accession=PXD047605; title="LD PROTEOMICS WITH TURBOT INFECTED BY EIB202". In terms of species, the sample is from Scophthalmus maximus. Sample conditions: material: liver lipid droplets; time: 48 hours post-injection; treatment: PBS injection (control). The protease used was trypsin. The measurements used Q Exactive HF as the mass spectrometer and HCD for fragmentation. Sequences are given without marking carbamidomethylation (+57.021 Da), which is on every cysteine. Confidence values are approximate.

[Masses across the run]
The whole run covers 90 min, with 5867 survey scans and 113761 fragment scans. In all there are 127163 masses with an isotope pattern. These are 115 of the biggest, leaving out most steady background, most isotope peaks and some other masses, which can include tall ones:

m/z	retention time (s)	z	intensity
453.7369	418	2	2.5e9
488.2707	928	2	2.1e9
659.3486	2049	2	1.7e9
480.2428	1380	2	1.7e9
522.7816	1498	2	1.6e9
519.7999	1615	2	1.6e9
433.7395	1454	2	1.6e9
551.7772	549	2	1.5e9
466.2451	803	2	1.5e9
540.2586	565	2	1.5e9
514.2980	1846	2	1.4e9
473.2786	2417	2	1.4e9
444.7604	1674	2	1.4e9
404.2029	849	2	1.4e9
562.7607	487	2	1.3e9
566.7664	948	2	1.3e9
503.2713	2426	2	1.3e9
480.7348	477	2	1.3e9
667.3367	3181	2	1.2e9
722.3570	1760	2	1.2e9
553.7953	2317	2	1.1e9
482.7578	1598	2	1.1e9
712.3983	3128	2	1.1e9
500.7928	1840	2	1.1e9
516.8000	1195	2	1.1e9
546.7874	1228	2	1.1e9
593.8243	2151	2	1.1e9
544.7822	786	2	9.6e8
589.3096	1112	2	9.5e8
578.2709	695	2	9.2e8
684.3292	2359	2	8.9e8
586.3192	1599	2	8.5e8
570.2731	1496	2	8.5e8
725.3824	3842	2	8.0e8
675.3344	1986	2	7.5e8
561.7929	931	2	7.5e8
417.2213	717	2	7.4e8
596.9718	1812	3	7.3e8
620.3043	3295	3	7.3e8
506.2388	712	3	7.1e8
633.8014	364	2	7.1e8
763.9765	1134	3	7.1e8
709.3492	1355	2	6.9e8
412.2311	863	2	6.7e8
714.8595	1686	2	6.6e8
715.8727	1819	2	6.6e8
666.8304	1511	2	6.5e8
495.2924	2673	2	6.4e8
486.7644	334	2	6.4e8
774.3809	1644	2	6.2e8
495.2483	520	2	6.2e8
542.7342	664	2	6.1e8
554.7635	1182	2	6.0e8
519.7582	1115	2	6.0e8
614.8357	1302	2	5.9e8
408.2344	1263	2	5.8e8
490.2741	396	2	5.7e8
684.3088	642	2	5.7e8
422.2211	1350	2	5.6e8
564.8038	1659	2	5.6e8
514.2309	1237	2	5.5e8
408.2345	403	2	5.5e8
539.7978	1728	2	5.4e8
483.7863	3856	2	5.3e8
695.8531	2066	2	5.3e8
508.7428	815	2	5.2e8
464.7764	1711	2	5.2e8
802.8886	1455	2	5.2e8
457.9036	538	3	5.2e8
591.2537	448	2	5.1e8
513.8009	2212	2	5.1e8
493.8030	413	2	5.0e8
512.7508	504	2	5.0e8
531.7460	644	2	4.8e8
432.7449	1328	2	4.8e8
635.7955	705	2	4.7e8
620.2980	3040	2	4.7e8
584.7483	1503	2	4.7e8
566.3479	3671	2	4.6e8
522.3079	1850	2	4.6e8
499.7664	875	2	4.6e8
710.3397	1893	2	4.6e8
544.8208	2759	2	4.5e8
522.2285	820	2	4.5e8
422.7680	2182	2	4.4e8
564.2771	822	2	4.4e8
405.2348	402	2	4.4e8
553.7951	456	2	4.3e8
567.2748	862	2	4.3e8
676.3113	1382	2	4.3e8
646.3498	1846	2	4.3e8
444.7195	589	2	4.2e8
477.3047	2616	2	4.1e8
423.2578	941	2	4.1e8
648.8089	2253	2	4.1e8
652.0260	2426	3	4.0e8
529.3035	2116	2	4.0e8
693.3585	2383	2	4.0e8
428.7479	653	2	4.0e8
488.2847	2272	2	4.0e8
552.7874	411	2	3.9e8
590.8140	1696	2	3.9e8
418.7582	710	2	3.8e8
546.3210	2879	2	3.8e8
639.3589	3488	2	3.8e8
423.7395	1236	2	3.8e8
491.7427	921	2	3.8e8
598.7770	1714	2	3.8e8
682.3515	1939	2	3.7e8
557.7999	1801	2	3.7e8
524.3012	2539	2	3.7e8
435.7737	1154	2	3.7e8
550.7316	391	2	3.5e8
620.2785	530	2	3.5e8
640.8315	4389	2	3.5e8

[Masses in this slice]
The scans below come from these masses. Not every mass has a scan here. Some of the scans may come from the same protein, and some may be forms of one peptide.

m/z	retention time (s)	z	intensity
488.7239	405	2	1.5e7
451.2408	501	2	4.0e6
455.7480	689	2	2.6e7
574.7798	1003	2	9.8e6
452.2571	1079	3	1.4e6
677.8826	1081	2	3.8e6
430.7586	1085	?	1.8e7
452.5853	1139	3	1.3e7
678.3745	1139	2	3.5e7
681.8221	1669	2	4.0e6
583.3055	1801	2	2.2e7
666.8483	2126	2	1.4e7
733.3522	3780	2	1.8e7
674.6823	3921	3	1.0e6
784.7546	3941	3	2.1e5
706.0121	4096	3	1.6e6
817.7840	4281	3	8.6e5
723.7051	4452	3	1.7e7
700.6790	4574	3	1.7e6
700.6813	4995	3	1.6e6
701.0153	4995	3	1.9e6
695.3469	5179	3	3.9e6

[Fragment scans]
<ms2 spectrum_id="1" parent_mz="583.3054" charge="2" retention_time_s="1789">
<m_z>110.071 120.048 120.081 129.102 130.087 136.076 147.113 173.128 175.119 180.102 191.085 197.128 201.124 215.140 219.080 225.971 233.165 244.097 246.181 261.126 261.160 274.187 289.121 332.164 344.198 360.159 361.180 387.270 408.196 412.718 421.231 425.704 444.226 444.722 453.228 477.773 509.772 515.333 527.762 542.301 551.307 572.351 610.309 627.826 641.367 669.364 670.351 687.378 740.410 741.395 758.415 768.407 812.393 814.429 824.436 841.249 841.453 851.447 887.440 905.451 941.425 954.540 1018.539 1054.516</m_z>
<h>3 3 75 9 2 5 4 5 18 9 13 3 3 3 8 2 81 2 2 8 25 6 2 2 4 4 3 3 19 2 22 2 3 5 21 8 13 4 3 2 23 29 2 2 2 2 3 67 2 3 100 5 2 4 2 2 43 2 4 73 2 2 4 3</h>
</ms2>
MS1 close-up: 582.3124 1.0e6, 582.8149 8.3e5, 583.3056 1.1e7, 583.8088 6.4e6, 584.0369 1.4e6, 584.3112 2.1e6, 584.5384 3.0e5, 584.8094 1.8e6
Peptide candidates:
  FLM[+15.9949]AN[+0.9840]GQLVR, 99%
From: Rab GDP dissociation inhibitor (LOC118300425, A0A8D3C1X4)
Peaks accounted for:
m/z 120.08: imm(F)
m/z 175.12: y1+
m/z 191.09: int(M[+15.9949]A-CO)
m/z 219.08: int(M[+15.9949]A)
m/z 233.17: a2+
m/z 261.13: int(LM[+15.9949])
m/z 261.16: b2+
m/z 274.19: y2+
m/z 332.16: int(LM[+15.9949]A)
m/z 344.20: b3-CH4SO+
m/z 387.27: y3+
m/z 408.20: b3+
m/z 421.23: y8-CH4SO++
m/z 453.23: y8++
m/z 477.77: y9-CH4SO++
m/z 509.77: y9++
m/z 515.33: y4+
m/z 551.31: prec-CH4SO++
m/z 572.35: y5+
m/z 670.35: y6-NH3+
m/z 687.38: y6+
m/z 741.40: y7-NH3+
m/z 758.42: y7+
m/z 841.45: y8-CH4SO+
m/z 905.45: y8+
m/z 954.54: y9-CH4SO+
m/z 1018.54: y9+

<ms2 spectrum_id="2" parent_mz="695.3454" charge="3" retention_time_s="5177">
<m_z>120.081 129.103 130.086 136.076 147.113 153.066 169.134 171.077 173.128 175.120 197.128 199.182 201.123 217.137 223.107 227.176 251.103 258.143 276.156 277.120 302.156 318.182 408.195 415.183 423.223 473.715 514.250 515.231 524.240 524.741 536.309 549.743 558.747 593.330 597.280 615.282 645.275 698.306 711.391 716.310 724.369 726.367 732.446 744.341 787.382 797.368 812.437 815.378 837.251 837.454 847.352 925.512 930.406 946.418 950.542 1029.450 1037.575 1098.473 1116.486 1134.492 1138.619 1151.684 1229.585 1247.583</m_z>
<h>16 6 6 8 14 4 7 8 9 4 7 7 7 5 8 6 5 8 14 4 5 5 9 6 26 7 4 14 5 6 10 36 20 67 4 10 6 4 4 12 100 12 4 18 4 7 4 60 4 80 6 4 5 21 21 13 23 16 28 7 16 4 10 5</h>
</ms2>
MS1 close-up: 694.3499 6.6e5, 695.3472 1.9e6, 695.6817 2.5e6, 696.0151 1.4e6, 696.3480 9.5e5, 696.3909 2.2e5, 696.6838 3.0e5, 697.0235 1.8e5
Peptide candidates:
  VPSTETEAMTSLLMGLFEK, 95%
From: Rab GDP dissociation inhibitor (LOC118300425, A0A8D3C1X4)
Peaks accounted for:
m/z 120.08: imm(F)
m/z 129.10: y1-H2O+
m/z 130.09: y1-NH3+
m/z 147.11: y1+
m/z 169.13: a2+
m/z 173.13: int(SL-CO)
m/z 197.13: b2+
m/z 199.18: int(LL-CO)
m/z 201.12: int(SL)
m/z 227.18: int(LL)
m/z 258.14: y2-H2O+
m/z 276.16: y2+
m/z 277.12: int(FE)
m/z 302.16: int(LMG)
m/z 318.18: int(GLF)
m/z 415.18: int(PSTE)
m/z 423.22: y3+
m/z 514.25: b5+
m/z 536.31: y4+
m/z 593.33: y5+
m/z 645.28: int(PSTETE)
m/z 724.37: y6+
m/z 726.37: y13-H2O++
m/z 744.34: b7+
m/z 787.38: a8+
m/z 797.37: b8-H2O+
m/z 815.38: b8+
m/z 837.45: y7+
m/z 946.42: b9+
m/z 950.54: y8+
m/z 1029.45: b10-H2O+
m/z 1037.58: y9+
m/z 1116.49: b11-H2O+
m/z 1134.49: b11+
m/z 1138.62: y10+
m/z 1247.58: b12+

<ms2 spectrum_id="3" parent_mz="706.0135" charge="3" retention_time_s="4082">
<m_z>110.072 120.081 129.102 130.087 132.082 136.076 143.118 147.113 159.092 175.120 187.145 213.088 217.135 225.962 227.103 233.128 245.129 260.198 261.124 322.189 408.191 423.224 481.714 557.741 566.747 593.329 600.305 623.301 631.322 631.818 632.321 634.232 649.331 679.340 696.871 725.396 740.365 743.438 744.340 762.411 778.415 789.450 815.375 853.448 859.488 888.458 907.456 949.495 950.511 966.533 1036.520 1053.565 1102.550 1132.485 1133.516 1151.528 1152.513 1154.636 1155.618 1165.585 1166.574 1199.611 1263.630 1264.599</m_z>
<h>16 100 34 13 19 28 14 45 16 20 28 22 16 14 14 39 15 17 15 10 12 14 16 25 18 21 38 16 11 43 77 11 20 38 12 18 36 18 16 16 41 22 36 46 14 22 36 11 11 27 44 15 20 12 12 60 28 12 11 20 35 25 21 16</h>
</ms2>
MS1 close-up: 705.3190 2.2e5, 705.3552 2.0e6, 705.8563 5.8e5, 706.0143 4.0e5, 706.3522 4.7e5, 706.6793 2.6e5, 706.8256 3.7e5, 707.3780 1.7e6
Compared with scan 2, the neutral mass is about 32.00 Da heavier. The peaks in common include that scan's b7+, b8+, y1+, y3+ and y5+.
Peptide candidates:
  VPSTETEAM[+15.9949]TSLLM[+15.9949]GLFEK, 99%
From: Rab GDP dissociation inhibitor (LOC118300425, A0A8D3C1X4)
Peaks accounted for:
m/z 120.08: imm(F)
m/z 129.10: y1-H2O+
m/z 130.09: y1-NH3+
m/z 147.11: y1+
m/z 423.22: y3+
m/z 593.33: y5+
m/z 740.37: y6+
m/z 744.34: b7+
m/z 789.45: y7-CH4SO+
m/z 815.38: b8+
m/z 853.45: y7+
m/z 966.53: y8+
m/z 1053.57: y9+
m/z 1132.49: b11-H2O+

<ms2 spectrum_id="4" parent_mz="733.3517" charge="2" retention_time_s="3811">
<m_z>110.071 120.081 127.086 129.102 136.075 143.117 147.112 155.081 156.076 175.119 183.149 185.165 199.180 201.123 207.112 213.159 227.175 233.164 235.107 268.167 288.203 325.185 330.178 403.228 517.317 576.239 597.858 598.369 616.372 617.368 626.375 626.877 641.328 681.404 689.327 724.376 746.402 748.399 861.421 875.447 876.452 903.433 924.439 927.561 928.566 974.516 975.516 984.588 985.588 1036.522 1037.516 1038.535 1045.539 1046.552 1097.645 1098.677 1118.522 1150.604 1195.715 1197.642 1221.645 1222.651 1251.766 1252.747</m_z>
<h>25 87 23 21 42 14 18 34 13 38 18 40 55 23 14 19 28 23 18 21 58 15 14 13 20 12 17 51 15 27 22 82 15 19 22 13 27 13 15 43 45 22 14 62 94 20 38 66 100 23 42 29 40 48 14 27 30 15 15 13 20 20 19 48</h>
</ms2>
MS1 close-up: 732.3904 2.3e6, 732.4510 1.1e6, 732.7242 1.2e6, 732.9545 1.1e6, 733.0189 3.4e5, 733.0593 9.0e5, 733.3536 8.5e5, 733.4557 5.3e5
Peptide candidates:
  FSLSQDVIDFTGH, 80%
From: Rab GDP dissociation inhibitor (LOC118300425, A0A8D3C1X4), if the peptide is right
Peaks accounted for:
m/z 110.07: imm(H)
m/z 120.08: imm(F)
m/z 156.08: y1+
m/z 207.11: a2+
m/z 235.11: b2+
m/z 330.18: b3-H2O+
m/z 576.24: y5+
m/z 689.33: y6+
m/z 903.43: y8+
m/z 1118.52: y10+

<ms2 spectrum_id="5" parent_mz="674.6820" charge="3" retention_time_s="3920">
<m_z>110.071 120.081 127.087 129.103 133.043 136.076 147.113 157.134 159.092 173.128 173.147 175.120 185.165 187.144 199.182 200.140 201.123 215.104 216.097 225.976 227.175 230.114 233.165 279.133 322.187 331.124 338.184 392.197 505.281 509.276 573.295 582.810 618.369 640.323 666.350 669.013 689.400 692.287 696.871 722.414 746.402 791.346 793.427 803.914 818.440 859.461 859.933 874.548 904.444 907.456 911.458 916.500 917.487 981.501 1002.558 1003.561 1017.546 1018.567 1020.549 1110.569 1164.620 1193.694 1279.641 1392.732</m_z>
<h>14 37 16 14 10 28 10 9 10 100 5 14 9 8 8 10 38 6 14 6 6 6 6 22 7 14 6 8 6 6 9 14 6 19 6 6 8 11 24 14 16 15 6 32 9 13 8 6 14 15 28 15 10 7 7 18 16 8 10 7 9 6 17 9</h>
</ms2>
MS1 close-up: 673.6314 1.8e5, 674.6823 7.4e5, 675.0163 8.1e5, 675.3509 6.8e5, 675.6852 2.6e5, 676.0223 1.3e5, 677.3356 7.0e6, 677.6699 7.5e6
Peptide candidates:
  SLSQDVIDFTGHSLALYR, 99%
From: Rab GDP dissociation inhibitor (LOC118300425, A0A8D3C1X4)
Peaks accounted for:
m/z 110.07: imm(H)
m/z 120.08: imm(F)
m/z 136.08: imm(Y)
m/z 173.13: a2+
m/z 175.12: y1+
m/z 201.12: b2+
m/z 215.10: int(DV)
m/z 216.10: int(SQ)
m/z 331.12: int(SQD)
m/z 338.18: y2+
m/z 505.28: y4-NH3+
m/z 509.28: y9++
m/z 582.81: y10++
m/z 640.32: y11++
m/z 669.01: prec-NH3+++
m/z 696.87: y12++
m/z 722.41: y6+
m/z 746.40: y13++
m/z 803.91: y14++
m/z 911.46: y16++
m/z 916.50: y8+
m/z 1017.55: y9+
m/z 1164.62: y10+
m/z 1279.64: y11+
m/z 1392.73: y12+

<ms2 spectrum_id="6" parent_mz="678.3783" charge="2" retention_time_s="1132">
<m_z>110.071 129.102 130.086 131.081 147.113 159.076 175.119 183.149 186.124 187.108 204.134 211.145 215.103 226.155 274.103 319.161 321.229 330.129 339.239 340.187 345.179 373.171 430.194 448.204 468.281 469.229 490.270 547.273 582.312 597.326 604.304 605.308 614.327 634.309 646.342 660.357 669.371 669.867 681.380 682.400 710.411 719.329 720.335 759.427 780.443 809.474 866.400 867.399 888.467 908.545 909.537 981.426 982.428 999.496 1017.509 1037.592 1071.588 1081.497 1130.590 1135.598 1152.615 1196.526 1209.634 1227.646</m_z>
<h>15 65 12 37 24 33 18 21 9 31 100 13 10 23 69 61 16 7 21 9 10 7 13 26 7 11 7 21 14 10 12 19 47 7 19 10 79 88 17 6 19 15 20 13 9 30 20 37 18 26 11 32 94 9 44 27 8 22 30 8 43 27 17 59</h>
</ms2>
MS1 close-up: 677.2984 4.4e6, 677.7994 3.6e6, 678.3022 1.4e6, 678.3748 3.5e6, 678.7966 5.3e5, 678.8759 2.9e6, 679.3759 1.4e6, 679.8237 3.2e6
Peptide candidates:
  KPIEEIVVEN[+0.9840]GK, 99%
From: Rab GDP dissociation inhibitor (LOC118300425, A0A8D3C1X4)
Peaks accounted for:
m/z 129.10: y1-H2O+
m/z 130.09: y1-NH3+
m/z 147.11: y1+
m/z 183.15: int(PI-CO)
m/z 186.12: y2-H2O+
m/z 187.11: y2-NH3+
m/z 204.13: y2+
m/z 211.15: int(PI)
m/z 226.16: b2+
m/z 319.16: y3+
m/z 321.23: b3-H2O+
m/z 339.24: b3+
m/z 340.19: int(PIE)
m/z 430.19: y4-H2O+
m/z 448.20: y4+
m/z 468.28: b4+
m/z 469.23: int(PIEE)
m/z 547.27: y5+
m/z 582.31: int(PIEEI)
m/z 597.33: b5+
m/z 614.33: y11++
m/z 646.34: y6+
m/z 669.37: prec-H2O++
m/z 669.87: prec-NH3++
m/z 681.38: int(PIEEIV)
m/z 710.41: b6+
m/z 759.43: y7+
m/z 809.47: b7+
m/z 888.47: y8+
m/z 908.55: b8+
m/z 999.50: y9-H2O+
m/z 1017.51: y9+
m/z 1037.59: b9+
m/z 1130.59: y10+
m/z 1135.60: b10-NH3+
m/z 1152.62: b10+
m/z 1209.63: b11+
m/z 1227.65: y11+

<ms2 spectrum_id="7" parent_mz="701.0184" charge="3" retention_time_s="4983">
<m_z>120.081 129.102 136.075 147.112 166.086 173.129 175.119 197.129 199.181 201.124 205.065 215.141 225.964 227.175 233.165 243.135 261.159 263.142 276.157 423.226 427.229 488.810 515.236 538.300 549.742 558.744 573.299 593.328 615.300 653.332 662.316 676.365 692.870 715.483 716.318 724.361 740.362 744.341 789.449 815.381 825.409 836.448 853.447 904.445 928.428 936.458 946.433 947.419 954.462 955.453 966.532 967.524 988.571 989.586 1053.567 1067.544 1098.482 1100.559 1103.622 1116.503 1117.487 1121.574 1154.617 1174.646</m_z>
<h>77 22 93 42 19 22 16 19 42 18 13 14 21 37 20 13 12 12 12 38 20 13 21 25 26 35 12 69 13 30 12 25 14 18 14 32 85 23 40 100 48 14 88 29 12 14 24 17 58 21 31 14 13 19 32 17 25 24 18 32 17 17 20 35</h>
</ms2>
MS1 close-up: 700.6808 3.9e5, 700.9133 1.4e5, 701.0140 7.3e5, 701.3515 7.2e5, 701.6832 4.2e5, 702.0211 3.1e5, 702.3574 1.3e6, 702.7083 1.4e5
Peptide candidates:
  VPSTETEAMTSLLM[+15.9949]GLFEK picked at isotope +1, 99%
From: Rab GDP dissociation inhibitor (LOC118300425, A0A8D3C1X4)
Peaks accounted for:
m/z 120.08: imm(F)
m/z 129.10: y1-H2O+
m/z 147.11: y1+
m/z 197.13: b2+
m/z 276.16: y2+
m/z 423.23: y3+
m/z 427.23: y7++
m/z 593.33: y5+
m/z 615.30: b6+
m/z 676.37: y6-CH4SO+
m/z 740.36: y6+
m/z 744.34: b7+
m/z 789.45: y7-CH4SO+
m/z 815.38: b8+
m/z 853.45: y7+
m/z 946.43: b9+
m/z 966.53: y8+
m/z 1053.57: y9+
m/z 1116.50: b11-H2O+
m/z 1154.62: y10+

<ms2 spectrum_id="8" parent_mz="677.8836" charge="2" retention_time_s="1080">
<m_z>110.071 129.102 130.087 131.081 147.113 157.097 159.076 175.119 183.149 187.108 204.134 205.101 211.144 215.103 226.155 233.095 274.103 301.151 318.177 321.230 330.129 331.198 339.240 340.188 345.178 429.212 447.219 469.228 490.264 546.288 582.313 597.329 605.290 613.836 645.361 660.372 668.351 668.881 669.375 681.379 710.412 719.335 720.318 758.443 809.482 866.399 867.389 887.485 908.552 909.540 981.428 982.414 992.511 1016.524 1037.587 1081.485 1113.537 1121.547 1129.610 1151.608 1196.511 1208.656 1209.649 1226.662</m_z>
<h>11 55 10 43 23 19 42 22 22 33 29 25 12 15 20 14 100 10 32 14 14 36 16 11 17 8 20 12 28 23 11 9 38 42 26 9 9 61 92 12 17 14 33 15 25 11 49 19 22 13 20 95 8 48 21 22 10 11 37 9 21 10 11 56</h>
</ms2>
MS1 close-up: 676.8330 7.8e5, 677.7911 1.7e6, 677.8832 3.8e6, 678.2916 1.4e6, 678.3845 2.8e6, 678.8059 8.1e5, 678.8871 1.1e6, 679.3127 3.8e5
Relative to scan 6, the neutral mass is about 0.99 Da lighter. Recurring here: that scan's b3+, b5+, b6+, b7+, b8+, b9+, y1+ and y2+. Shifted by that mass: that scan's b11+ to 1208.66, y3+ to 318.18, y4+ to 447.22, y5+ to 546.29, y6+ to 645.36.
Peptide candidates:
  KPIEEIVVENGK, 99%
From: Rab GDP dissociation inhibitor (LOC118300425, A0A8D3C1X4)
Peaks accounted for:
m/z 129.10: y1-H2O+
m/z 130.09: y1-NH3+
m/z 147.11: y1+
m/z 183.15: int(PI-CO)
m/z 187.11: y2-NH3+
m/z 204.13: y2+
m/z 211.14: int(PI)
m/z 226.16: b2+
m/z 301.15: y3-NH3+
m/z 318.18: y3+
m/z 321.23: b3-H2O+
m/z 339.24: b3+
m/z 340.19: int(PIE)
m/z 429.21: y4-H2O+
m/z 447.22: y4+
m/z 469.23: int(PIEE)
m/z 546.29: y5+
m/z 582.31: int(PIEEI)
m/z 597.33: b5+
m/z 613.84: y11++
m/z 645.36: y6+
m/z 668.88: prec-H2O++
m/z 669.38: prec-NH3++
m/z 681.38: int(PIEEIV)
m/z 710.41: b6+
m/z 758.44: y7+
m/z 809.48: b7+
m/z 887.49: y8+
m/z 908.55: b8+
m/z 1016.52: y9+
m/z 1037.59: b9+
m/z 1129.61: y10+
m/z 1208.66: b11+
m/z 1209.65: y11-NH3+
m/z 1226.66: y11+
Probable co-eluting peptide: SADVDFDNSVER, 2+, precursor 677.30. Ions: b2+ 159.08, y1+ 175.12, b3+ 274.10, y4+ 490.26, y6+ 719.34, y7+ 866.40, y8+ 981.43

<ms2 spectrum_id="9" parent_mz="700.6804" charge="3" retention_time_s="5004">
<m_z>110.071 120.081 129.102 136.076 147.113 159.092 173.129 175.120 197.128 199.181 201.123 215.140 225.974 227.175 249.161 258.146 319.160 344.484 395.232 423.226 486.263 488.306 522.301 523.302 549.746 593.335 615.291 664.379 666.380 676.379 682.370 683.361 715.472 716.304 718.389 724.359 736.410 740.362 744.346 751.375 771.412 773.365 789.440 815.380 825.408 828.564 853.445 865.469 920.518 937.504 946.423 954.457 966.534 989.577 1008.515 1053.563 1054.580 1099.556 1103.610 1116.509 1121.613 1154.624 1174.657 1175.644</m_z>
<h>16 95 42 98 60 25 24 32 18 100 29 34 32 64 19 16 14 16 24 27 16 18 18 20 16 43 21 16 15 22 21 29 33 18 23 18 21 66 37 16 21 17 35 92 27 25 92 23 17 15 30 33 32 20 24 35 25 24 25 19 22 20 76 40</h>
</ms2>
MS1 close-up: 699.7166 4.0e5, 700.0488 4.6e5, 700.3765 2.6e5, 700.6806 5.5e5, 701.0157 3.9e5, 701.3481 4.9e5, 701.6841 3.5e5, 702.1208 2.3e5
Against scan 3, the neutral mass is about 16.00 Da lighter. The peaks in common include that scan's b8+, y1+, y3+, y5+, y6+, y7+, y8+ and y9+.
Peptide candidates:
  VPSTETEAMTSLLM[+15.9949]GLFEK, 99%
From: Rab GDP dissociation inhibitor (LOC118300425, A0A8D3C1X4)
Peaks accounted for:
m/z 120.08: imm(F)
m/z 129.10: y1-H2O+
m/z 147.11: y1+
m/z 197.13: b2+
m/z 258.15: y2-H2O+
m/z 423.23: y3+
m/z 593.34: y5+
m/z 615.29: b6+
m/z 740.36: y6+
m/z 744.35: b7+
m/z 815.38: b8+
m/z 853.45: y7+
m/z 946.42: b9+
m/z 966.53: y8+
m/z 1053.56: y9+
m/z 1116.51: b11-H2O+
m/z 1154.62: y10+

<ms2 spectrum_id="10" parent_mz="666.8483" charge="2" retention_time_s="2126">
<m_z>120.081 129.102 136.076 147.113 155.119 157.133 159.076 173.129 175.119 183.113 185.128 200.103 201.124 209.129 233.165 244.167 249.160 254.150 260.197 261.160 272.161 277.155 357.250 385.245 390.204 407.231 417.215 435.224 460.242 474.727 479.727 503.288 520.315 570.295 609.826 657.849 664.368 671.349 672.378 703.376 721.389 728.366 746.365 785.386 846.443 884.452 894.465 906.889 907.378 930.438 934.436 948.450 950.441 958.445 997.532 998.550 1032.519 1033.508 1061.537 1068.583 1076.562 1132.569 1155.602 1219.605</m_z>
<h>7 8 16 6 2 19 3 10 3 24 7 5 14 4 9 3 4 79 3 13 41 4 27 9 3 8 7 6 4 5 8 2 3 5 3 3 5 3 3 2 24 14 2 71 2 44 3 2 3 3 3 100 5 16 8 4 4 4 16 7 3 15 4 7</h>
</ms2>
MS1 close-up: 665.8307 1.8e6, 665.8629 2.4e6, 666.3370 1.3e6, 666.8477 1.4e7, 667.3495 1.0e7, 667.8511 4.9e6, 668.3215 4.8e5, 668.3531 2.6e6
Peptide candidates:
  LSAIYGGTYM[+15.9949]LK, 99%
From: Rab GDP dissociation inhibitor (LOC118300425, A0A8D3C1X4)
Peaks accounted for:
m/z 129.10: y1-H2O+
m/z 136.08: imm(Y)
m/z 147.11: y1+
m/z 157.13: int(AI-CO)
m/z 159.08: int(SA)
m/z 173.13: a2+
m/z 183.11: b2-H2O+
m/z 185.13: int(AI)
m/z 201.12: b2+
m/z 244.17: a3+
m/z 249.16: int(IY-CO)
m/z 254.15: b3-H2O+
m/z 260.20: y2+
m/z 272.16: b3+
m/z 277.16: int(IY)
m/z 357.25: a4+
m/z 385.25: b4+
m/z 390.20: y3-NH3+
m/z 407.23: y3+
m/z 435.22: int(SAIY)
m/z 474.73: y8++
m/z 570.30: y4+
m/z 664.37: y6-CH4SO+
m/z 671.35: y5+
m/z 721.39: y7-CH4SO+
m/z 728.37: y6+
m/z 785.39: y7+
m/z 884.45: y8-CH4SO+
m/z 930.44: y8-H2O+
m/z 948.45: y8+
m/z 997.53: y9-CH4SO+
m/z 1061.54: y9+
m/z 1132.57: y10+
m/z 1155.60: y11-CH4SO+
m/z 1219.61: y11+

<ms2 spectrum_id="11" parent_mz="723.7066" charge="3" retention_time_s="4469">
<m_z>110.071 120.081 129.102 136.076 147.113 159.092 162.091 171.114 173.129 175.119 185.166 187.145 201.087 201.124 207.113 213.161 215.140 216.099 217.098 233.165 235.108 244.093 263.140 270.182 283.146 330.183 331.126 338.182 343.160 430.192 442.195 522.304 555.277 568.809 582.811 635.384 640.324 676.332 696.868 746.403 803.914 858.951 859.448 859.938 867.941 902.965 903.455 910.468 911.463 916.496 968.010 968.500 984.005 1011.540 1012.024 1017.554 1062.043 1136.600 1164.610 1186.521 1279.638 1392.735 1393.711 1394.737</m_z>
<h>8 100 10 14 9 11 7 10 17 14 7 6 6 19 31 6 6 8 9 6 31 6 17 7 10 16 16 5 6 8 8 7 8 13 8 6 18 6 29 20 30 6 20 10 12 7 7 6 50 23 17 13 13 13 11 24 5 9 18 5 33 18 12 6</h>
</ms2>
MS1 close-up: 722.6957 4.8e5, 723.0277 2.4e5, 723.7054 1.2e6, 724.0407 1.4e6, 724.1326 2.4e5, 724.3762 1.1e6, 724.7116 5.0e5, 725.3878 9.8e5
Compared with scan 5, this peptide measures about 147.07 Da heavier. Recurring here: scan 5's y10++, y11+, y11++, y12+, y12++, y13++, y14++ and y16++.
Peptide candidates:
  FSLSQDVIDFTGHSLALYR, 99%
From: Rab GDP dissociation inhibitor (LOC118300425, A0A8D3C1X4)
Peaks accounted for:
m/z 110.07: imm(H)
m/z 120.08: imm(F)
m/z 136.08: imm(Y)
m/z 173.13: int(SL-CO)
m/z 175.12: y1+
m/z 185.17: int(VI-CO)
m/z 201.12: int(SL)
m/z 207.11: a2+
m/z 213.16: int(VI)
m/z 216.10: int(SQ)
m/z 217.10: b2-H2O+
m/z 235.11: b2+
m/z 244.09: int(QD)
m/z 330.18: b3-H2O+
m/z 331.13: int(SQD)
m/z 338.18: y2+
m/z 343.16: int(QDV)
m/z 430.19: int(SQDV)
m/z 522.30: y4+
m/z 582.81: y10++
m/z 635.38: y5+
m/z 640.32: y11++
m/z 696.87: y12++
m/z 746.40: y13++
m/z 803.91: y14++
m/z 858.95: y15-H2O++
m/z 859.94: b16++
m/z 867.94: y15++
m/z 902.97: y16-NH3++
m/z 911.46: y16++
m/z 916.50: y8+
m/z 968.01: y17++
m/z 1017.55: y9+
m/z 1164.61: y10+
m/z 1279.64: y11+
m/z 1392.74: y12+

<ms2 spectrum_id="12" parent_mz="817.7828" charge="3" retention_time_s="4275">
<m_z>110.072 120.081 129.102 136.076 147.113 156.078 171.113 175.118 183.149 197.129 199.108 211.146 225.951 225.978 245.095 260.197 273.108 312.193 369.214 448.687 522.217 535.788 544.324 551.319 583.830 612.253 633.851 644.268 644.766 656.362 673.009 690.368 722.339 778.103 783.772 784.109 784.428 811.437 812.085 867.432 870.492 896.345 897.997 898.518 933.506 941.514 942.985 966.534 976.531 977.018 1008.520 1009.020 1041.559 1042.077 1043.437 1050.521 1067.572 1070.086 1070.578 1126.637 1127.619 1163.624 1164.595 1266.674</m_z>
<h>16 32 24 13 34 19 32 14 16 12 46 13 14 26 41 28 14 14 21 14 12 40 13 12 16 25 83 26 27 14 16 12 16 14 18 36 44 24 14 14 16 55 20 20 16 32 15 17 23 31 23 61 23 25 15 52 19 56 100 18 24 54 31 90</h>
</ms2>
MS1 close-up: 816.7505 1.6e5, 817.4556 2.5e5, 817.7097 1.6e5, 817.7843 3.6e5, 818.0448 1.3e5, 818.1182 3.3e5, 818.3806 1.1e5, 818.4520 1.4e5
Peptide candidates:
  TPIGSLSGALSTVPVHDLCSVVIK picked at isotope +1, 90%
From: Pre-mRNA-splicing regulator WTAP (F2P81_024240, A0A6A4RW61)
Peaks accounted for:
m/z 110.07: imm(H)
m/z 129.10: y1-H2O+
m/z 147.11: y1+
m/z 171.11: a2+
m/z 183.15: int(PI-CO)
m/z 197.13: int(VP)
m/z 199.11: b2+
m/z 211.15: int(PI)
m/z 260.20: y2+
m/z 312.19: b3+
m/z 369.21: b4+
m/z 535.79: y9++
m/z 551.32: b6-H2O+
m/z 633.85: y11++
m/z 656.36: b7+
m/z 783.77: y23+++
m/z 784.11: y23+++ isotope
m/z 784.43: b9+
m/z 811.44: prec-H2O+++
m/z 898.00: y17++
m/z 933.51: y8+
m/z 941.51: y18++
m/z 966.53: b11-H2O+
m/z 1041.56: y20++
m/z 1067.57: b12-H2O+
m/z 1070.09: y21++
m/z 1070.58: y9+
m/z 1126.64: y22++
m/z 1266.67: y11+

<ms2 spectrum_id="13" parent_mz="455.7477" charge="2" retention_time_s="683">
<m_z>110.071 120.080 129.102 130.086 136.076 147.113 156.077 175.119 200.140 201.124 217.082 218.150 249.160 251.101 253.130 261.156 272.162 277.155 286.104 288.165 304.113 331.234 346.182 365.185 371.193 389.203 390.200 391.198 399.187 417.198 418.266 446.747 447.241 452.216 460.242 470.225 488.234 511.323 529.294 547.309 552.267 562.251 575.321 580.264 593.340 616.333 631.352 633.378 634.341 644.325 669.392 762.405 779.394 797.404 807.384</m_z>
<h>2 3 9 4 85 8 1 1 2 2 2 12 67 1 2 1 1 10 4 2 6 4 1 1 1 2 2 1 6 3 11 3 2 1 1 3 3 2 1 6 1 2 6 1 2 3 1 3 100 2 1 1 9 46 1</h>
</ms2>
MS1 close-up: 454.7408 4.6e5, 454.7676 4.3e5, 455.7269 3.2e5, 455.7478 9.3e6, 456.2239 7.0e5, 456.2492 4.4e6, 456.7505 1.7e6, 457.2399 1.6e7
Peptide candidates:
  LYSESLAK, 99%
From: Rab GDP dissociation inhibitor (LOC118300425, A0A8D3C1X4)
Peaks accounted for:
m/z 129.10: y1-H2O+
m/z 130.09: y1-NH3+
m/z 136.08: imm(Y)
m/z 147.11: y1+
m/z 200.14: y2-H2O+
m/z 201.12: y2-NH3+
m/z 217.08: int(SE)
m/z 218.15: y2+
m/z 249.16: a2+
m/z 251.10: int(YS)
m/z 272.16: int(SLA)
m/z 277.16: b2+
m/z 286.10: int(SES-H2O)
m/z 304.11: int(SES)
m/z 331.23: y3+
m/z 390.20: y7-H2O++
m/z 417.20: int(SESL)
m/z 418.27: y4+
m/z 446.75: prec-H2O++
m/z 529.29: y5-H2O+
m/z 547.31: y5+
m/z 552.27: a5+
m/z 562.25: b5-H2O+
m/z 580.26: b5+
m/z 616.33: y6-H2O+
m/z 634.34: y6+
m/z 779.39: y7-H2O+
m/z 797.40: y7+

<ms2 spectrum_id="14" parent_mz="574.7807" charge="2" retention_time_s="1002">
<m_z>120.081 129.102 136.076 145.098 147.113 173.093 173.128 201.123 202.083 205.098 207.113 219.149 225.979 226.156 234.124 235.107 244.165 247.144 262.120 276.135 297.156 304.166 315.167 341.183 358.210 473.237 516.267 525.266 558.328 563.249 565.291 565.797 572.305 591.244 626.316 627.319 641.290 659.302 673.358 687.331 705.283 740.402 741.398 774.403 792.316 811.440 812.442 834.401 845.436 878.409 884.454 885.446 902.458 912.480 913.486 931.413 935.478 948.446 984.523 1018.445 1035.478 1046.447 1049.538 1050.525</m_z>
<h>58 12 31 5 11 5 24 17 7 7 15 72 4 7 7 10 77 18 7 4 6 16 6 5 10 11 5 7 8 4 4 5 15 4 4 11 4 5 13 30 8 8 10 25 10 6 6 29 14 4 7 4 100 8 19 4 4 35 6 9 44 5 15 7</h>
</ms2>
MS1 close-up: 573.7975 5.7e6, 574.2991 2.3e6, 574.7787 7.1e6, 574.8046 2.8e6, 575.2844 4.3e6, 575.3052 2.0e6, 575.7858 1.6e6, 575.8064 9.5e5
Peptide candidates:
  ISNFDVNDPK, 99%
From: Rab GDP dissociation inhibitor (LOC118300425, A0A8D3C1X4)
Peaks accounted for:
m/z 120.08: imm(F)
m/z 129.10: y1-H2O+
m/z 147.11: y1+
m/z 173.13: a2+
m/z 201.12: b2+
m/z 202.08: int(SN)
m/z 226.16: y2-H2O+
m/z 234.12: int(NF-CO)
m/z 244.17: y2+
m/z 262.12: int(NF)
m/z 297.16: b3-H2O+
m/z 315.17: b3+
m/z 341.18: y3-H2O+
m/z 473.24: y4+
m/z 572.31: y5+
m/z 659.30: b6-NH3+
m/z 687.33: y6+
m/z 834.40: y7+
m/z 931.41: y8-NH3+
m/z 948.45: y8+
m/z 1018.45: y9-NH3+
m/z 1035.48: y9+

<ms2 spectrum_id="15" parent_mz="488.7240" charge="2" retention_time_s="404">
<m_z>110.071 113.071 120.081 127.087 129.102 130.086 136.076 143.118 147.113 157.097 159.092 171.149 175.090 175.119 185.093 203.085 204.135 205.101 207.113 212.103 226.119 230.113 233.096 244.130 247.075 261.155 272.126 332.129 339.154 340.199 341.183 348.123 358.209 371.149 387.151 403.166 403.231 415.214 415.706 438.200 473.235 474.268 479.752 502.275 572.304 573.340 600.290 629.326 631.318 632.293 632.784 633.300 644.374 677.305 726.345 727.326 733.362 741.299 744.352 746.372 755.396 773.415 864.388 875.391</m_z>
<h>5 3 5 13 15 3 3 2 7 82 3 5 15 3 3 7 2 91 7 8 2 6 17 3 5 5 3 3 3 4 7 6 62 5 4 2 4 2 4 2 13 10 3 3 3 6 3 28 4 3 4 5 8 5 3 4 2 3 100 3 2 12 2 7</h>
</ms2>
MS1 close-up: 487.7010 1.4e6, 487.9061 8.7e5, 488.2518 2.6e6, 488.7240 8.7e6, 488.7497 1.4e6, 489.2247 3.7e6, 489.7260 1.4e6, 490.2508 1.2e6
Peptide candidates:
  TMDGVDPNK, 99%
From: Rab GDP dissociation inhibitor (LOC118300425, A0A8D3C1X4)
Peaks accounted for:
m/z 129.10: y1-H2O+
m/z 130.09: y1-NH3+
m/z 147.11: y1+
m/z 157.10: int(GV)
m/z 205.10: a2+
m/z 212.10: int(PN)
m/z 233.10: b2+
m/z 244.13: y2-NH3+
m/z 247.08: int(MD)
m/z 261.16: y2+
m/z 272.13: int(DGV)
m/z 340.20: y3-H2O+
m/z 341.18: y3-NH3+
m/z 348.12: b3+
m/z 358.21: y3+
m/z 387.15: int(DGVD)
m/z 403.17: int(MDGV)
m/z 438.20: y8++
m/z 473.24: y4+
m/z 572.30: y5+
m/z 629.33: y6+
m/z 726.35: y7-H2O+
m/z 727.33: y7-NH3+
m/z 744.35: y7+
m/z 875.39: y8+

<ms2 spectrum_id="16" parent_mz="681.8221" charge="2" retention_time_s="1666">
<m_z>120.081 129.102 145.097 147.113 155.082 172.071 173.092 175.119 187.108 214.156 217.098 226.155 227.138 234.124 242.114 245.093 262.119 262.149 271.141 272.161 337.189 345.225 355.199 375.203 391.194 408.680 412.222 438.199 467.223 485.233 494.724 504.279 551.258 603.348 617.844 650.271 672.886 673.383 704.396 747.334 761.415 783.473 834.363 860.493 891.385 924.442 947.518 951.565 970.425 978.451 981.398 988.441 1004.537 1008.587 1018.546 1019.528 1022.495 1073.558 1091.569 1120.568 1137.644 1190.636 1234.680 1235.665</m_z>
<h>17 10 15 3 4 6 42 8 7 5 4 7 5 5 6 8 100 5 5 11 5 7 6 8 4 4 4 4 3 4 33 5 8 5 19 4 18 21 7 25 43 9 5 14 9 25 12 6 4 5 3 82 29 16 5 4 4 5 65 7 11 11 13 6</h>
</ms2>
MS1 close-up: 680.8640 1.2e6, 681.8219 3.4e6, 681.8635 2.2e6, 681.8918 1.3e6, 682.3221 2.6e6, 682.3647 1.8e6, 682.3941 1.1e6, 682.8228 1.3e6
Peptide candidates:
  FNIPGSPPDSM[+15.9949]GK, 99%
From: Rab GDP dissociation inhibitor (LOC118300425, A0A8D3C1X4)
Peaks accounted for:
m/z 120.08: imm(F)
m/z 129.10: y1-H2O+
m/z 147.11: y1+
m/z 187.11: y2-NH3+
m/z 234.12: a2+
m/z 242.11: int(PGS)
m/z 245.09: b2-NH3+
m/z 262.12: b2+
m/z 355.20: int(IPGS)
m/z 375.20: b3+
m/z 408.68: y8-H2O++
m/z 438.20: y4+
m/z 494.72: y10++
m/z 551.26: y11++
m/z 747.33: y7+
m/z 834.36: y8+
m/z 891.39: y9+
m/z 924.44: y10-CH4SO+
m/z 970.43: y10-H2O+
m/z 988.44: y10+
Probable co-eluting peptide: TAVSGSVGTVLESR, 2+, precursor 681.86. Ions: b2+ 173.09, y1+ 175.12, y2+ 262.15, b3+ 272.16, y3+ 391.19, y4+ 504.28, y5+ 603.35, y6+ 704.40, y7+ 761.42, y9+ 947.52, y10+ 1004.54, y11+ 1091.57, y12+ 1190.64

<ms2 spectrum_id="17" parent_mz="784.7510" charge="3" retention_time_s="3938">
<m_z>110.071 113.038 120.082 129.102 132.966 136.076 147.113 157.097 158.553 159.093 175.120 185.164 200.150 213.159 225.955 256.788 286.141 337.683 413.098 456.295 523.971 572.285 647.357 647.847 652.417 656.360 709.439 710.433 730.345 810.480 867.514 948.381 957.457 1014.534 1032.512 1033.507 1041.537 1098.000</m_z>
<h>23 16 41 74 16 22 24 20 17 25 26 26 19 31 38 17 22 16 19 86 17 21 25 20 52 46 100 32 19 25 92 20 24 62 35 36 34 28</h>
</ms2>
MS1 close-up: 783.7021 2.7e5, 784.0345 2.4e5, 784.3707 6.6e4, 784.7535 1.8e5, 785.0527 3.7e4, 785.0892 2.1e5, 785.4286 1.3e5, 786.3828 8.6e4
Peptide candidates:
  IVSWAQAGLDPSIM[+15.9949]GTGPVPAIR, 90%
From: Pre-mRNA-splicing regulator WTAP (F2P81_024240, A0A6A4RW61)
Peaks accounted for:
m/z 159.09: imm(W)
m/z 175.12: y1+
m/z 185.16: a2+
m/z 213.16: b2+
m/z 286.14: int(GLD)
m/z 456.30: y4+
m/z 647.36: y13-H2O++
m/z 647.85: y13-NH3++
m/z 652.42: y6+
m/z 656.36: y13++
m/z 709.44: y7+
m/z 810.48: y8+
m/z 867.51: y9+
m/z 1014.53: y10+
m/z 1041.54: b10+

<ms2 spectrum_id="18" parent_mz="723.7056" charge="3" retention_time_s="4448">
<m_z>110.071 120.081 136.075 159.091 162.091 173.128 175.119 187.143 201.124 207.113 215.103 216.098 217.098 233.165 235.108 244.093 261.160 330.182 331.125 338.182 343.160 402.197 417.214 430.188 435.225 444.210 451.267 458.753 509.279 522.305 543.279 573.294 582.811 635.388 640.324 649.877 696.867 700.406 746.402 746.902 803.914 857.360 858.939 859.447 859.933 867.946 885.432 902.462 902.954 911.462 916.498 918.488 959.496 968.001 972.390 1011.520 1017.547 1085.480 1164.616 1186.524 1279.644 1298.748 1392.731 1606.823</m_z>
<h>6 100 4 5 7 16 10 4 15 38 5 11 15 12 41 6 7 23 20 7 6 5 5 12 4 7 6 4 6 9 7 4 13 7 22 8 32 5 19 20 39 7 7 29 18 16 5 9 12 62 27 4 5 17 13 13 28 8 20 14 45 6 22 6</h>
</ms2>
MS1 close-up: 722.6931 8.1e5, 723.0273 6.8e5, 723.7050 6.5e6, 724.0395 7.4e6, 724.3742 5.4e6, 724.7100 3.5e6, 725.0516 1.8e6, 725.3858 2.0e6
Same precursor as scan 11 and at about the same time. The peaks in common include that scan's y11++, y12+, y12++, y13++, y14++, y15++, y16++ and y17++.
Peptide candidates:
  FSLSQDVIDFTGHSLALYR, 99%
From: Rab GDP dissociation inhibitor (LOC118300425, A0A8D3C1X4)
Peaks accounted for:
m/z 110.07: imm(H)
m/z 120.08: imm(F)
m/z 136.08: imm(Y)
m/z 173.13: int(SL-CO)
m/z 175.12: y1+
m/z 201.12: int(SL)
m/z 207.11: a2+
m/z 215.10: int(DV)
m/z 216.10: int(SQ)
m/z 217.10: b2-H2O+
m/z 235.11: b2+
m/z 244.09: int(QD)
m/z 330.18: b3-H2O+
m/z 331.13: int(SQD)
m/z 338.18: y2+
m/z 343.16: int(QDV)
m/z 417.21: b4-H2O+
m/z 435.23: b4+
m/z 444.21: int(LSQD)
m/z 451.27: y3+
m/z 458.75: y8++
m/z 509.28: y9++
m/z 522.31: y4+
m/z 582.81: y10++
m/z 635.39: y5+
m/z 640.32: y11++
m/z 696.87: y12++
m/z 746.40: y13++
m/z 746.90: y13++ isotope
m/z 803.91: y14++
m/z 858.94: y15-H2O++
m/z 867.95: y15++
m/z 902.46: y16-H2O++
m/z 902.95: y16-NH3++
m/z 911.46: y16++
m/z 916.50: y8+
m/z 959.50: y17-NH3++
m/z 968.00: y17++
m/z 1011.52: y18++
m/z 1017.55: y9+
m/z 1164.62: y10+
m/z 1279.64: y11+
m/z 1392.73: y12+
m/z 1606.82: y14+

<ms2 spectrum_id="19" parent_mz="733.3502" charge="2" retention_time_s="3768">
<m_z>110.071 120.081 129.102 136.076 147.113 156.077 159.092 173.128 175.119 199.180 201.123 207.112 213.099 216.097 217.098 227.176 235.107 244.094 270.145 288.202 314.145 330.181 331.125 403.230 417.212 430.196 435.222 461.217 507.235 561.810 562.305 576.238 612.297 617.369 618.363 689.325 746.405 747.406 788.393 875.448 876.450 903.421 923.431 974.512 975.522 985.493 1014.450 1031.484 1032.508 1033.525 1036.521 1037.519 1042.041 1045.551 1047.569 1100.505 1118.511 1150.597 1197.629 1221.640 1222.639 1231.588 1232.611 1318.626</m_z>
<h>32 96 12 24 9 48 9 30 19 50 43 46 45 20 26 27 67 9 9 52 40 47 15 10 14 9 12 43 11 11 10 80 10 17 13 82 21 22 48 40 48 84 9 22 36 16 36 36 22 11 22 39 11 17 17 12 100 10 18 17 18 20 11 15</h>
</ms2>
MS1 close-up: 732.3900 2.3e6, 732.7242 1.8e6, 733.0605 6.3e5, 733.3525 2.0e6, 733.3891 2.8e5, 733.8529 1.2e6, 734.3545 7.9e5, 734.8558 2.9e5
Relative to scan 18, the neutral mass is about 703.41 Da lighter. Shared peaks include scan 18's b2+ and b4+. Moved by the same mass: that scan's y9+ to 314.15 (y3+ here), y10+ to 461.22 (y4+ here), y11+ to 576.24 (y5+ here), y12+ to 689.33 (y6+ here), y14+ to 903.42 (y8+ here).
Peptide candidates:
  FSLSQDVIDFTGH, 99%
From: Rab GDP dissociation inhibitor (LOC118300425, A0A8D3C1X4)
Peaks accounted for:
m/z 110.07: imm(H)
m/z 120.08: imm(F)
m/z 156.08: y1+
m/z 173.13: int(SL-CO)
m/z 201.12: int(SL)
m/z 207.11: a2+
m/z 213.10: y2+
m/z 216.10: int(SQ)
m/z 217.10: b2-H2O+
m/z 235.11: b2+
m/z 244.09: int(QD)
m/z 314.15: y3+
m/z 330.18: b3-H2O+
m/z 331.13: int(SQD)
m/z 417.21: b4-H2O+
m/z 430.20: int(SQDV)
m/z 435.22: b4+
m/z 461.22: y4+
m/z 507.24: y9-H2O++
m/z 576.24: y5+
m/z 689.33: y6+
m/z 788.39: y7+
m/z 903.42: y8+
m/z 1014.45: y9-NH3+
m/z 1031.48: y9+
m/z 1100.51: y10-H2O+
m/z 1118.51: y10+
m/z 1231.59: y11+
m/z 1318.63: y12+

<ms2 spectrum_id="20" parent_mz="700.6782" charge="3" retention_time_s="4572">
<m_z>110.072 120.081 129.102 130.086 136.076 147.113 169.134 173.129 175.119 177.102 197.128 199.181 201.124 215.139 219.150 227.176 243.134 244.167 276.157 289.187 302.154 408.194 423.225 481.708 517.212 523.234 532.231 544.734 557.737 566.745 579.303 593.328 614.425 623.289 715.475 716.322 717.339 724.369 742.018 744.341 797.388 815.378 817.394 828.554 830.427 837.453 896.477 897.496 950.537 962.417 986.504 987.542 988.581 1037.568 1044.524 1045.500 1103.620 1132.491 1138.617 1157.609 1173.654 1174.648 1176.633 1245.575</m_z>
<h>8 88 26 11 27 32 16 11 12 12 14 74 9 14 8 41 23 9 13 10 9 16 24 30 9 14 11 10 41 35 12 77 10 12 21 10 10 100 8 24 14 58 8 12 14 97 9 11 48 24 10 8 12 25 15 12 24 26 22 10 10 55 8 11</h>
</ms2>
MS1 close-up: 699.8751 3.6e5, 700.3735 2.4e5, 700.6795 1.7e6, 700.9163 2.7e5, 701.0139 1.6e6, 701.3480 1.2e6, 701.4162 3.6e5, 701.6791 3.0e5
The same precursor as scan 9, but 7 min earlier. A modification may sit on another residue here, which would move the fragments between the two sites. Shared peaks include scan 9's b2+, b7+, b8+, y1+, y3+ and y5+.
Peptide candidates:
  VPSTETEAM[+15.9949]TSLLMGLFEK, 99%
From: Rab GDP dissociation inhibitor (LOC118300425, A0A8D3C1X4)
Peaks accounted for:
m/z 120.08: imm(F)
m/z 129.10: y1-H2O+
m/z 130.09: y1-NH3+
m/z 147.11: y1+
m/z 169.13: a2+
m/z 173.13: int(SL-CO)
m/z 197.13: b2+
m/z 199.18: int(LL-CO)
m/z 201.12: int(SL)
m/z 227.18: int(LL)
m/z 276.16: y2+
m/z 302.15: int(LMG)
m/z 423.23: y3+
m/z 593.33: y5+
m/z 724.37: y6+
m/z 744.34: b7+
m/z 815.38: b8+
m/z 837.45: y7+
m/z 950.54: y8+
m/z 962.42: b9+
m/z 1037.57: y9+
m/z 1132.49: b11-H2O+
m/z 1138.62: y10+
m/z 1245.58: b12-H2O+

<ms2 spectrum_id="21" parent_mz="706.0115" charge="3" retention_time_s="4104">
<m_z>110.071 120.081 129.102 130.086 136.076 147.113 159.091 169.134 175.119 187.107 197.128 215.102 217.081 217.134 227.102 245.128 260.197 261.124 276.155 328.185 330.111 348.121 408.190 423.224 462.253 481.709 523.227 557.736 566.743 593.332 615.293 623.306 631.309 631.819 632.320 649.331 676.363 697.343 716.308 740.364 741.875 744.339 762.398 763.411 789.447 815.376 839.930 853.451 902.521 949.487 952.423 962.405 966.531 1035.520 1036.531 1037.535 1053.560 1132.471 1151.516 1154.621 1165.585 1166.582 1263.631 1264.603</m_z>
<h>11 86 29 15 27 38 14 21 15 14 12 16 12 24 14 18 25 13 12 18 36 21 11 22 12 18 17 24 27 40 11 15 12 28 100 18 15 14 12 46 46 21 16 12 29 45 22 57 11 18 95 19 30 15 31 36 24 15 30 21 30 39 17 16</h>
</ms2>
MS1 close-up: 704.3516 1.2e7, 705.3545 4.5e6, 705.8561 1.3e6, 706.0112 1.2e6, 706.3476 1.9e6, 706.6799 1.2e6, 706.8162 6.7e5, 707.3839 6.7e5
The same precursor as scan 3 and at about the same time. Shared peaks include that scan's b8+, y1+, y3+, y5+, y6+, y7+, y8+ and y9+.
Peptide candidates:
  VPSTETEAM[+15.9949]TSLLM[+15.9949]GLFEK, 99%
From: Rab GDP dissociation inhibitor (LOC118300425, A0A8D3C1X4)
Peaks accounted for:
m/z 120.08: imm(F)
m/z 129.10: y1-H2O+
m/z 130.09: y1-NH3+
m/z 147.11: y1+
m/z 169.13: a2+
m/z 197.13: b2+
m/z 276.16: y2+
m/z 330.11: int(EAM[+15.9949]-H2O)
m/z 348.12: int(EAM[+15.9949])
m/z 423.22: y3+
m/z 593.33: y5+
m/z 615.29: b6+
m/z 676.36: y6-CH4SO+
m/z 740.36: y6+
m/z 744.34: b7+
m/z 789.45: y7-CH4SO+
m/z 815.38: b8+
m/z 853.45: y7+
m/z 962.41: b9+
m/z 966.53: y8+
m/z 1036.53: y9-NH3+
m/z 1037.54: y9-NH3+ isotope
m/z 1053.56: y9+
m/z 1132.47: b11-H2O+
m/z 1154.62: y10+

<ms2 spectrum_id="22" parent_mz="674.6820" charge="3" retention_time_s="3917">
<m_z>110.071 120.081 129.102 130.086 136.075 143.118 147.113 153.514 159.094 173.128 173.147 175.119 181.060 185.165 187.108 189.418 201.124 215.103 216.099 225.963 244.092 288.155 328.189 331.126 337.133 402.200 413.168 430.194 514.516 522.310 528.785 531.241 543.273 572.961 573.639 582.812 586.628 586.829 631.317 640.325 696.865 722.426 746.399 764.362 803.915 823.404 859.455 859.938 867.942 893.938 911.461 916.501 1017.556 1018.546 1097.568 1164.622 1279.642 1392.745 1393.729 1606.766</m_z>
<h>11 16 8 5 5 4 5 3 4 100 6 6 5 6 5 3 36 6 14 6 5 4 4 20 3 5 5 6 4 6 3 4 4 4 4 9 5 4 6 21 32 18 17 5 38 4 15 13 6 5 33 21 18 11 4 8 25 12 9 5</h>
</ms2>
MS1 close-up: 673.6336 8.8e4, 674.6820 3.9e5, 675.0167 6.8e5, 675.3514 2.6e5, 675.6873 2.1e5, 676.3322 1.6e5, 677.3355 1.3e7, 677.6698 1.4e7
Same precursor as scan 5 and at about the same time. Recurring here: that scan's y10++, y11+, y11++, y12+, y12++, y13++, y14++ and y16++.
Peptide candidates:
  SLSQDVIDFTGHSLALYR, 99%
From: Rab GDP dissociation inhibitor (LOC118300425, A0A8D3C1X4)
Peaks accounted for:
m/z 110.07: imm(H)
m/z 120.08: imm(F)
m/z 136.08: imm(Y)
m/z 173.13: a2+
m/z 175.12: y1+
m/z 187.11: int(DV-CO)
m/z 201.12: b2+
m/z 215.10: int(DV)
m/z 216.10: int(SQ)
m/z 244.09: int(QD)
m/z 288.16: b3+
m/z 328.19: int(DVI)
m/z 331.13: int(SQD)
m/z 430.19: int(SQDV)
m/z 522.31: y4+
m/z 531.24: b5+
m/z 582.81: y10++
m/z 631.32: y11-H2O++
m/z 640.33: y11++
m/z 696.87: y12++
m/z 722.43: y6+
m/z 746.40: y13++
m/z 803.92: y14++
m/z 867.94: y15++
m/z 911.46: y16++
m/z 916.50: y8+
m/z 1017.56: y9+
m/z 1164.62: y10+
m/z 1279.64: y11+
m/z 1392.75: y12+

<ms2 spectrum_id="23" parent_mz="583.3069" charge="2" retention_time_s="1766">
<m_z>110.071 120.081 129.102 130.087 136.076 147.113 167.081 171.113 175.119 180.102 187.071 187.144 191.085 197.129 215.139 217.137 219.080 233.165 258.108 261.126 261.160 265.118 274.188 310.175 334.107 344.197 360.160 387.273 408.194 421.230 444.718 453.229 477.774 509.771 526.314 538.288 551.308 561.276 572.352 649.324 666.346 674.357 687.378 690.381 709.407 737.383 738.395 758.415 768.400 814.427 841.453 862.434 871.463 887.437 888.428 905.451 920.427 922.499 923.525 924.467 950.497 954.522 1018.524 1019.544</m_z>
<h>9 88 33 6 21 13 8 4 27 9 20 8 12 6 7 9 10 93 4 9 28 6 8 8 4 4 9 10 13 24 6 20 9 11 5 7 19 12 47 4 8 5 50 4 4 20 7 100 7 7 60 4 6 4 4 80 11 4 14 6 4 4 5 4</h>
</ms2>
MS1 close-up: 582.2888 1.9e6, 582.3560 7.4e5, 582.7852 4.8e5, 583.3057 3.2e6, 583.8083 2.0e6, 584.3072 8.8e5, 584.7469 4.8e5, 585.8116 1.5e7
The same precursor as scan 1 and at about the same time. The peaks in common include scan 1's y2+, y3+, y5+, y6+, y7+, y8+, y8++ and y9++.
Peptide candidates:
  FLM[+15.9949]AN[+0.9840]GQLVR, 99%
From: Rab GDP dissociation inhibitor (LOC118300425, A0A8D3C1X4)
Peaks accounted for:
m/z 120.08: imm(F)
m/z 175.12: y1+
m/z 187.07: int(AN[+0.9840])
m/z 191.09: int(M[+15.9949]A-CO)
m/z 219.08: int(M[+15.9949]A)
m/z 233.17: a2+
m/z 261.13: int(LM[+15.9949])
m/z 261.16: b2+
m/z 274.19: y2+
m/z 334.11: int(M[+15.9949]AN[+0.9840])
m/z 344.20: b3-CH4SO+
m/z 387.27: y3+
m/z 408.19: b3+
m/z 421.23: y8-CH4SO++
m/z 444.72: y8-NH3++
m/z 453.23: y8++
m/z 477.77: y9-CH4SO++
m/z 509.77: y9++
m/z 551.31: prec-CH4SO++
m/z 572.35: y5+
m/z 687.38: y6+
m/z 758.42: y7+
m/z 841.45: y8-CH4SO+
m/z 888.43: y8-NH3+
m/z 905.45: y8+

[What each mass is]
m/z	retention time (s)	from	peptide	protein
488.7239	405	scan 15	TMDGVDPNK	Rab GDP dissociation inhibitor (A0A8D3C1X4)
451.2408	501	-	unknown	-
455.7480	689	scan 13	LYSESLAK	Rab GDP dissociation inhibitor (A0A8D3C1X4)
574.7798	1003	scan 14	ISNFDVNDPK	Rab GDP dissociation inhibitor (A0A8D3C1X4)
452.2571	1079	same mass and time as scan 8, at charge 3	KPIEEIVVENGK	Rab GDP dissociation inhibitor (A0A8D3C1X4)
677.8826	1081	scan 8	KPIEEIVVENGK	Rab GDP dissociation inhibitor (A0A8D3C1X4)
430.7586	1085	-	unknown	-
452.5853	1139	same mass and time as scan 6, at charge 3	KPIEEIVVEN[+0.9840]GK	Rab GDP dissociation inhibitor (A0A8D3C1X4)
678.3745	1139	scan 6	KPIEEIVVEN[+0.9840]GK	Rab GDP dissociation inhibitor (A0A8D3C1X4)
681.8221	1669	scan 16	FNIPGSPPDSM[+15.9949]GK	Rab GDP dissociation inhibitor (A0A8D3C1X4)
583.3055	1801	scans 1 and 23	FLM[+15.9949]AN[+0.9840]GQLVR	Rab GDP dissociation inhibitor (A0A8D3C1X4)
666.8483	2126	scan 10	LSAIYGGTYM[+15.9949]LK	Rab GDP dissociation inhibitor (A0A8D3C1X4)
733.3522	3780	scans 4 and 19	FSLSQDVIDFTGH	Rab GDP dissociation inhibitor (A0A8D3C1X4)
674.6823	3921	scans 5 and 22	SLSQDVIDFTGHSLALYR	Rab GDP dissociation inhibitor (A0A8D3C1X4)
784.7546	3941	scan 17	IVSWAQAGLDPSIM[+15.9949]GTGPVPAIR	Pre-mRNA-splicing regulator WTAP (A0A6A4RW61)
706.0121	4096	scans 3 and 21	VPSTETEAM[+15.9949]TSLLM[+15.9949]GLFEK	Rab GDP dissociation inhibitor (A0A8D3C1X4)
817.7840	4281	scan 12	TPIGSLSGALSTVPVHDLCSVVIK picked at isotope +1	Pre-mRNA-splicing regulator WTAP (A0A6A4RW61)
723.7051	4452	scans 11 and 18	FSLSQDVIDFTGHSLALYR	Rab GDP dissociation inhibitor (A0A8D3C1X4)
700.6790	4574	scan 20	VPSTETEAM[+15.9949]TSLLMGLFEK	Rab GDP dissociation inhibitor (A0A8D3C1X4)
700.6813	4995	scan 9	VPSTETEAMTSLLM[+15.9949]GLFEK	Rab GDP dissociation inhibitor (A0A8D3C1X4)
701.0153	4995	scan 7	VPSTETEAMTSLLM[+15.9949]GLFEK picked at isotope +1	Rab GDP dissociation inhibitor (A0A8D3C1X4)
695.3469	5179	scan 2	VPSTETEAMTSLLMGLFEK	Rab GDP dissociation inhibitor (A0A8D3C1X4)

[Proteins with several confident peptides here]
- Scans 1, 2, 3, 5, 6, 7, 8, 9, 10, 11, 13, 14, 15, 16, 18, 19, 20, 21, 22 and 23: 11 peptides of Rab GDP dissociation inhibitor (LOC118300425, A0A8D3C1X4). These scans cover residues 88-100, 112-121, 151-169, 179-197, 207-225, 243-250 and 273-296 of its 479 residues. Scan 4 may belong here too.
- Scans 12 and 17: 2 peptides of Pre-mRNA-splicing regulator WTAP (F2P81_024240, A0A6A4RW61). These scans cover residues 486-509 and 750-772 of its 860 residues.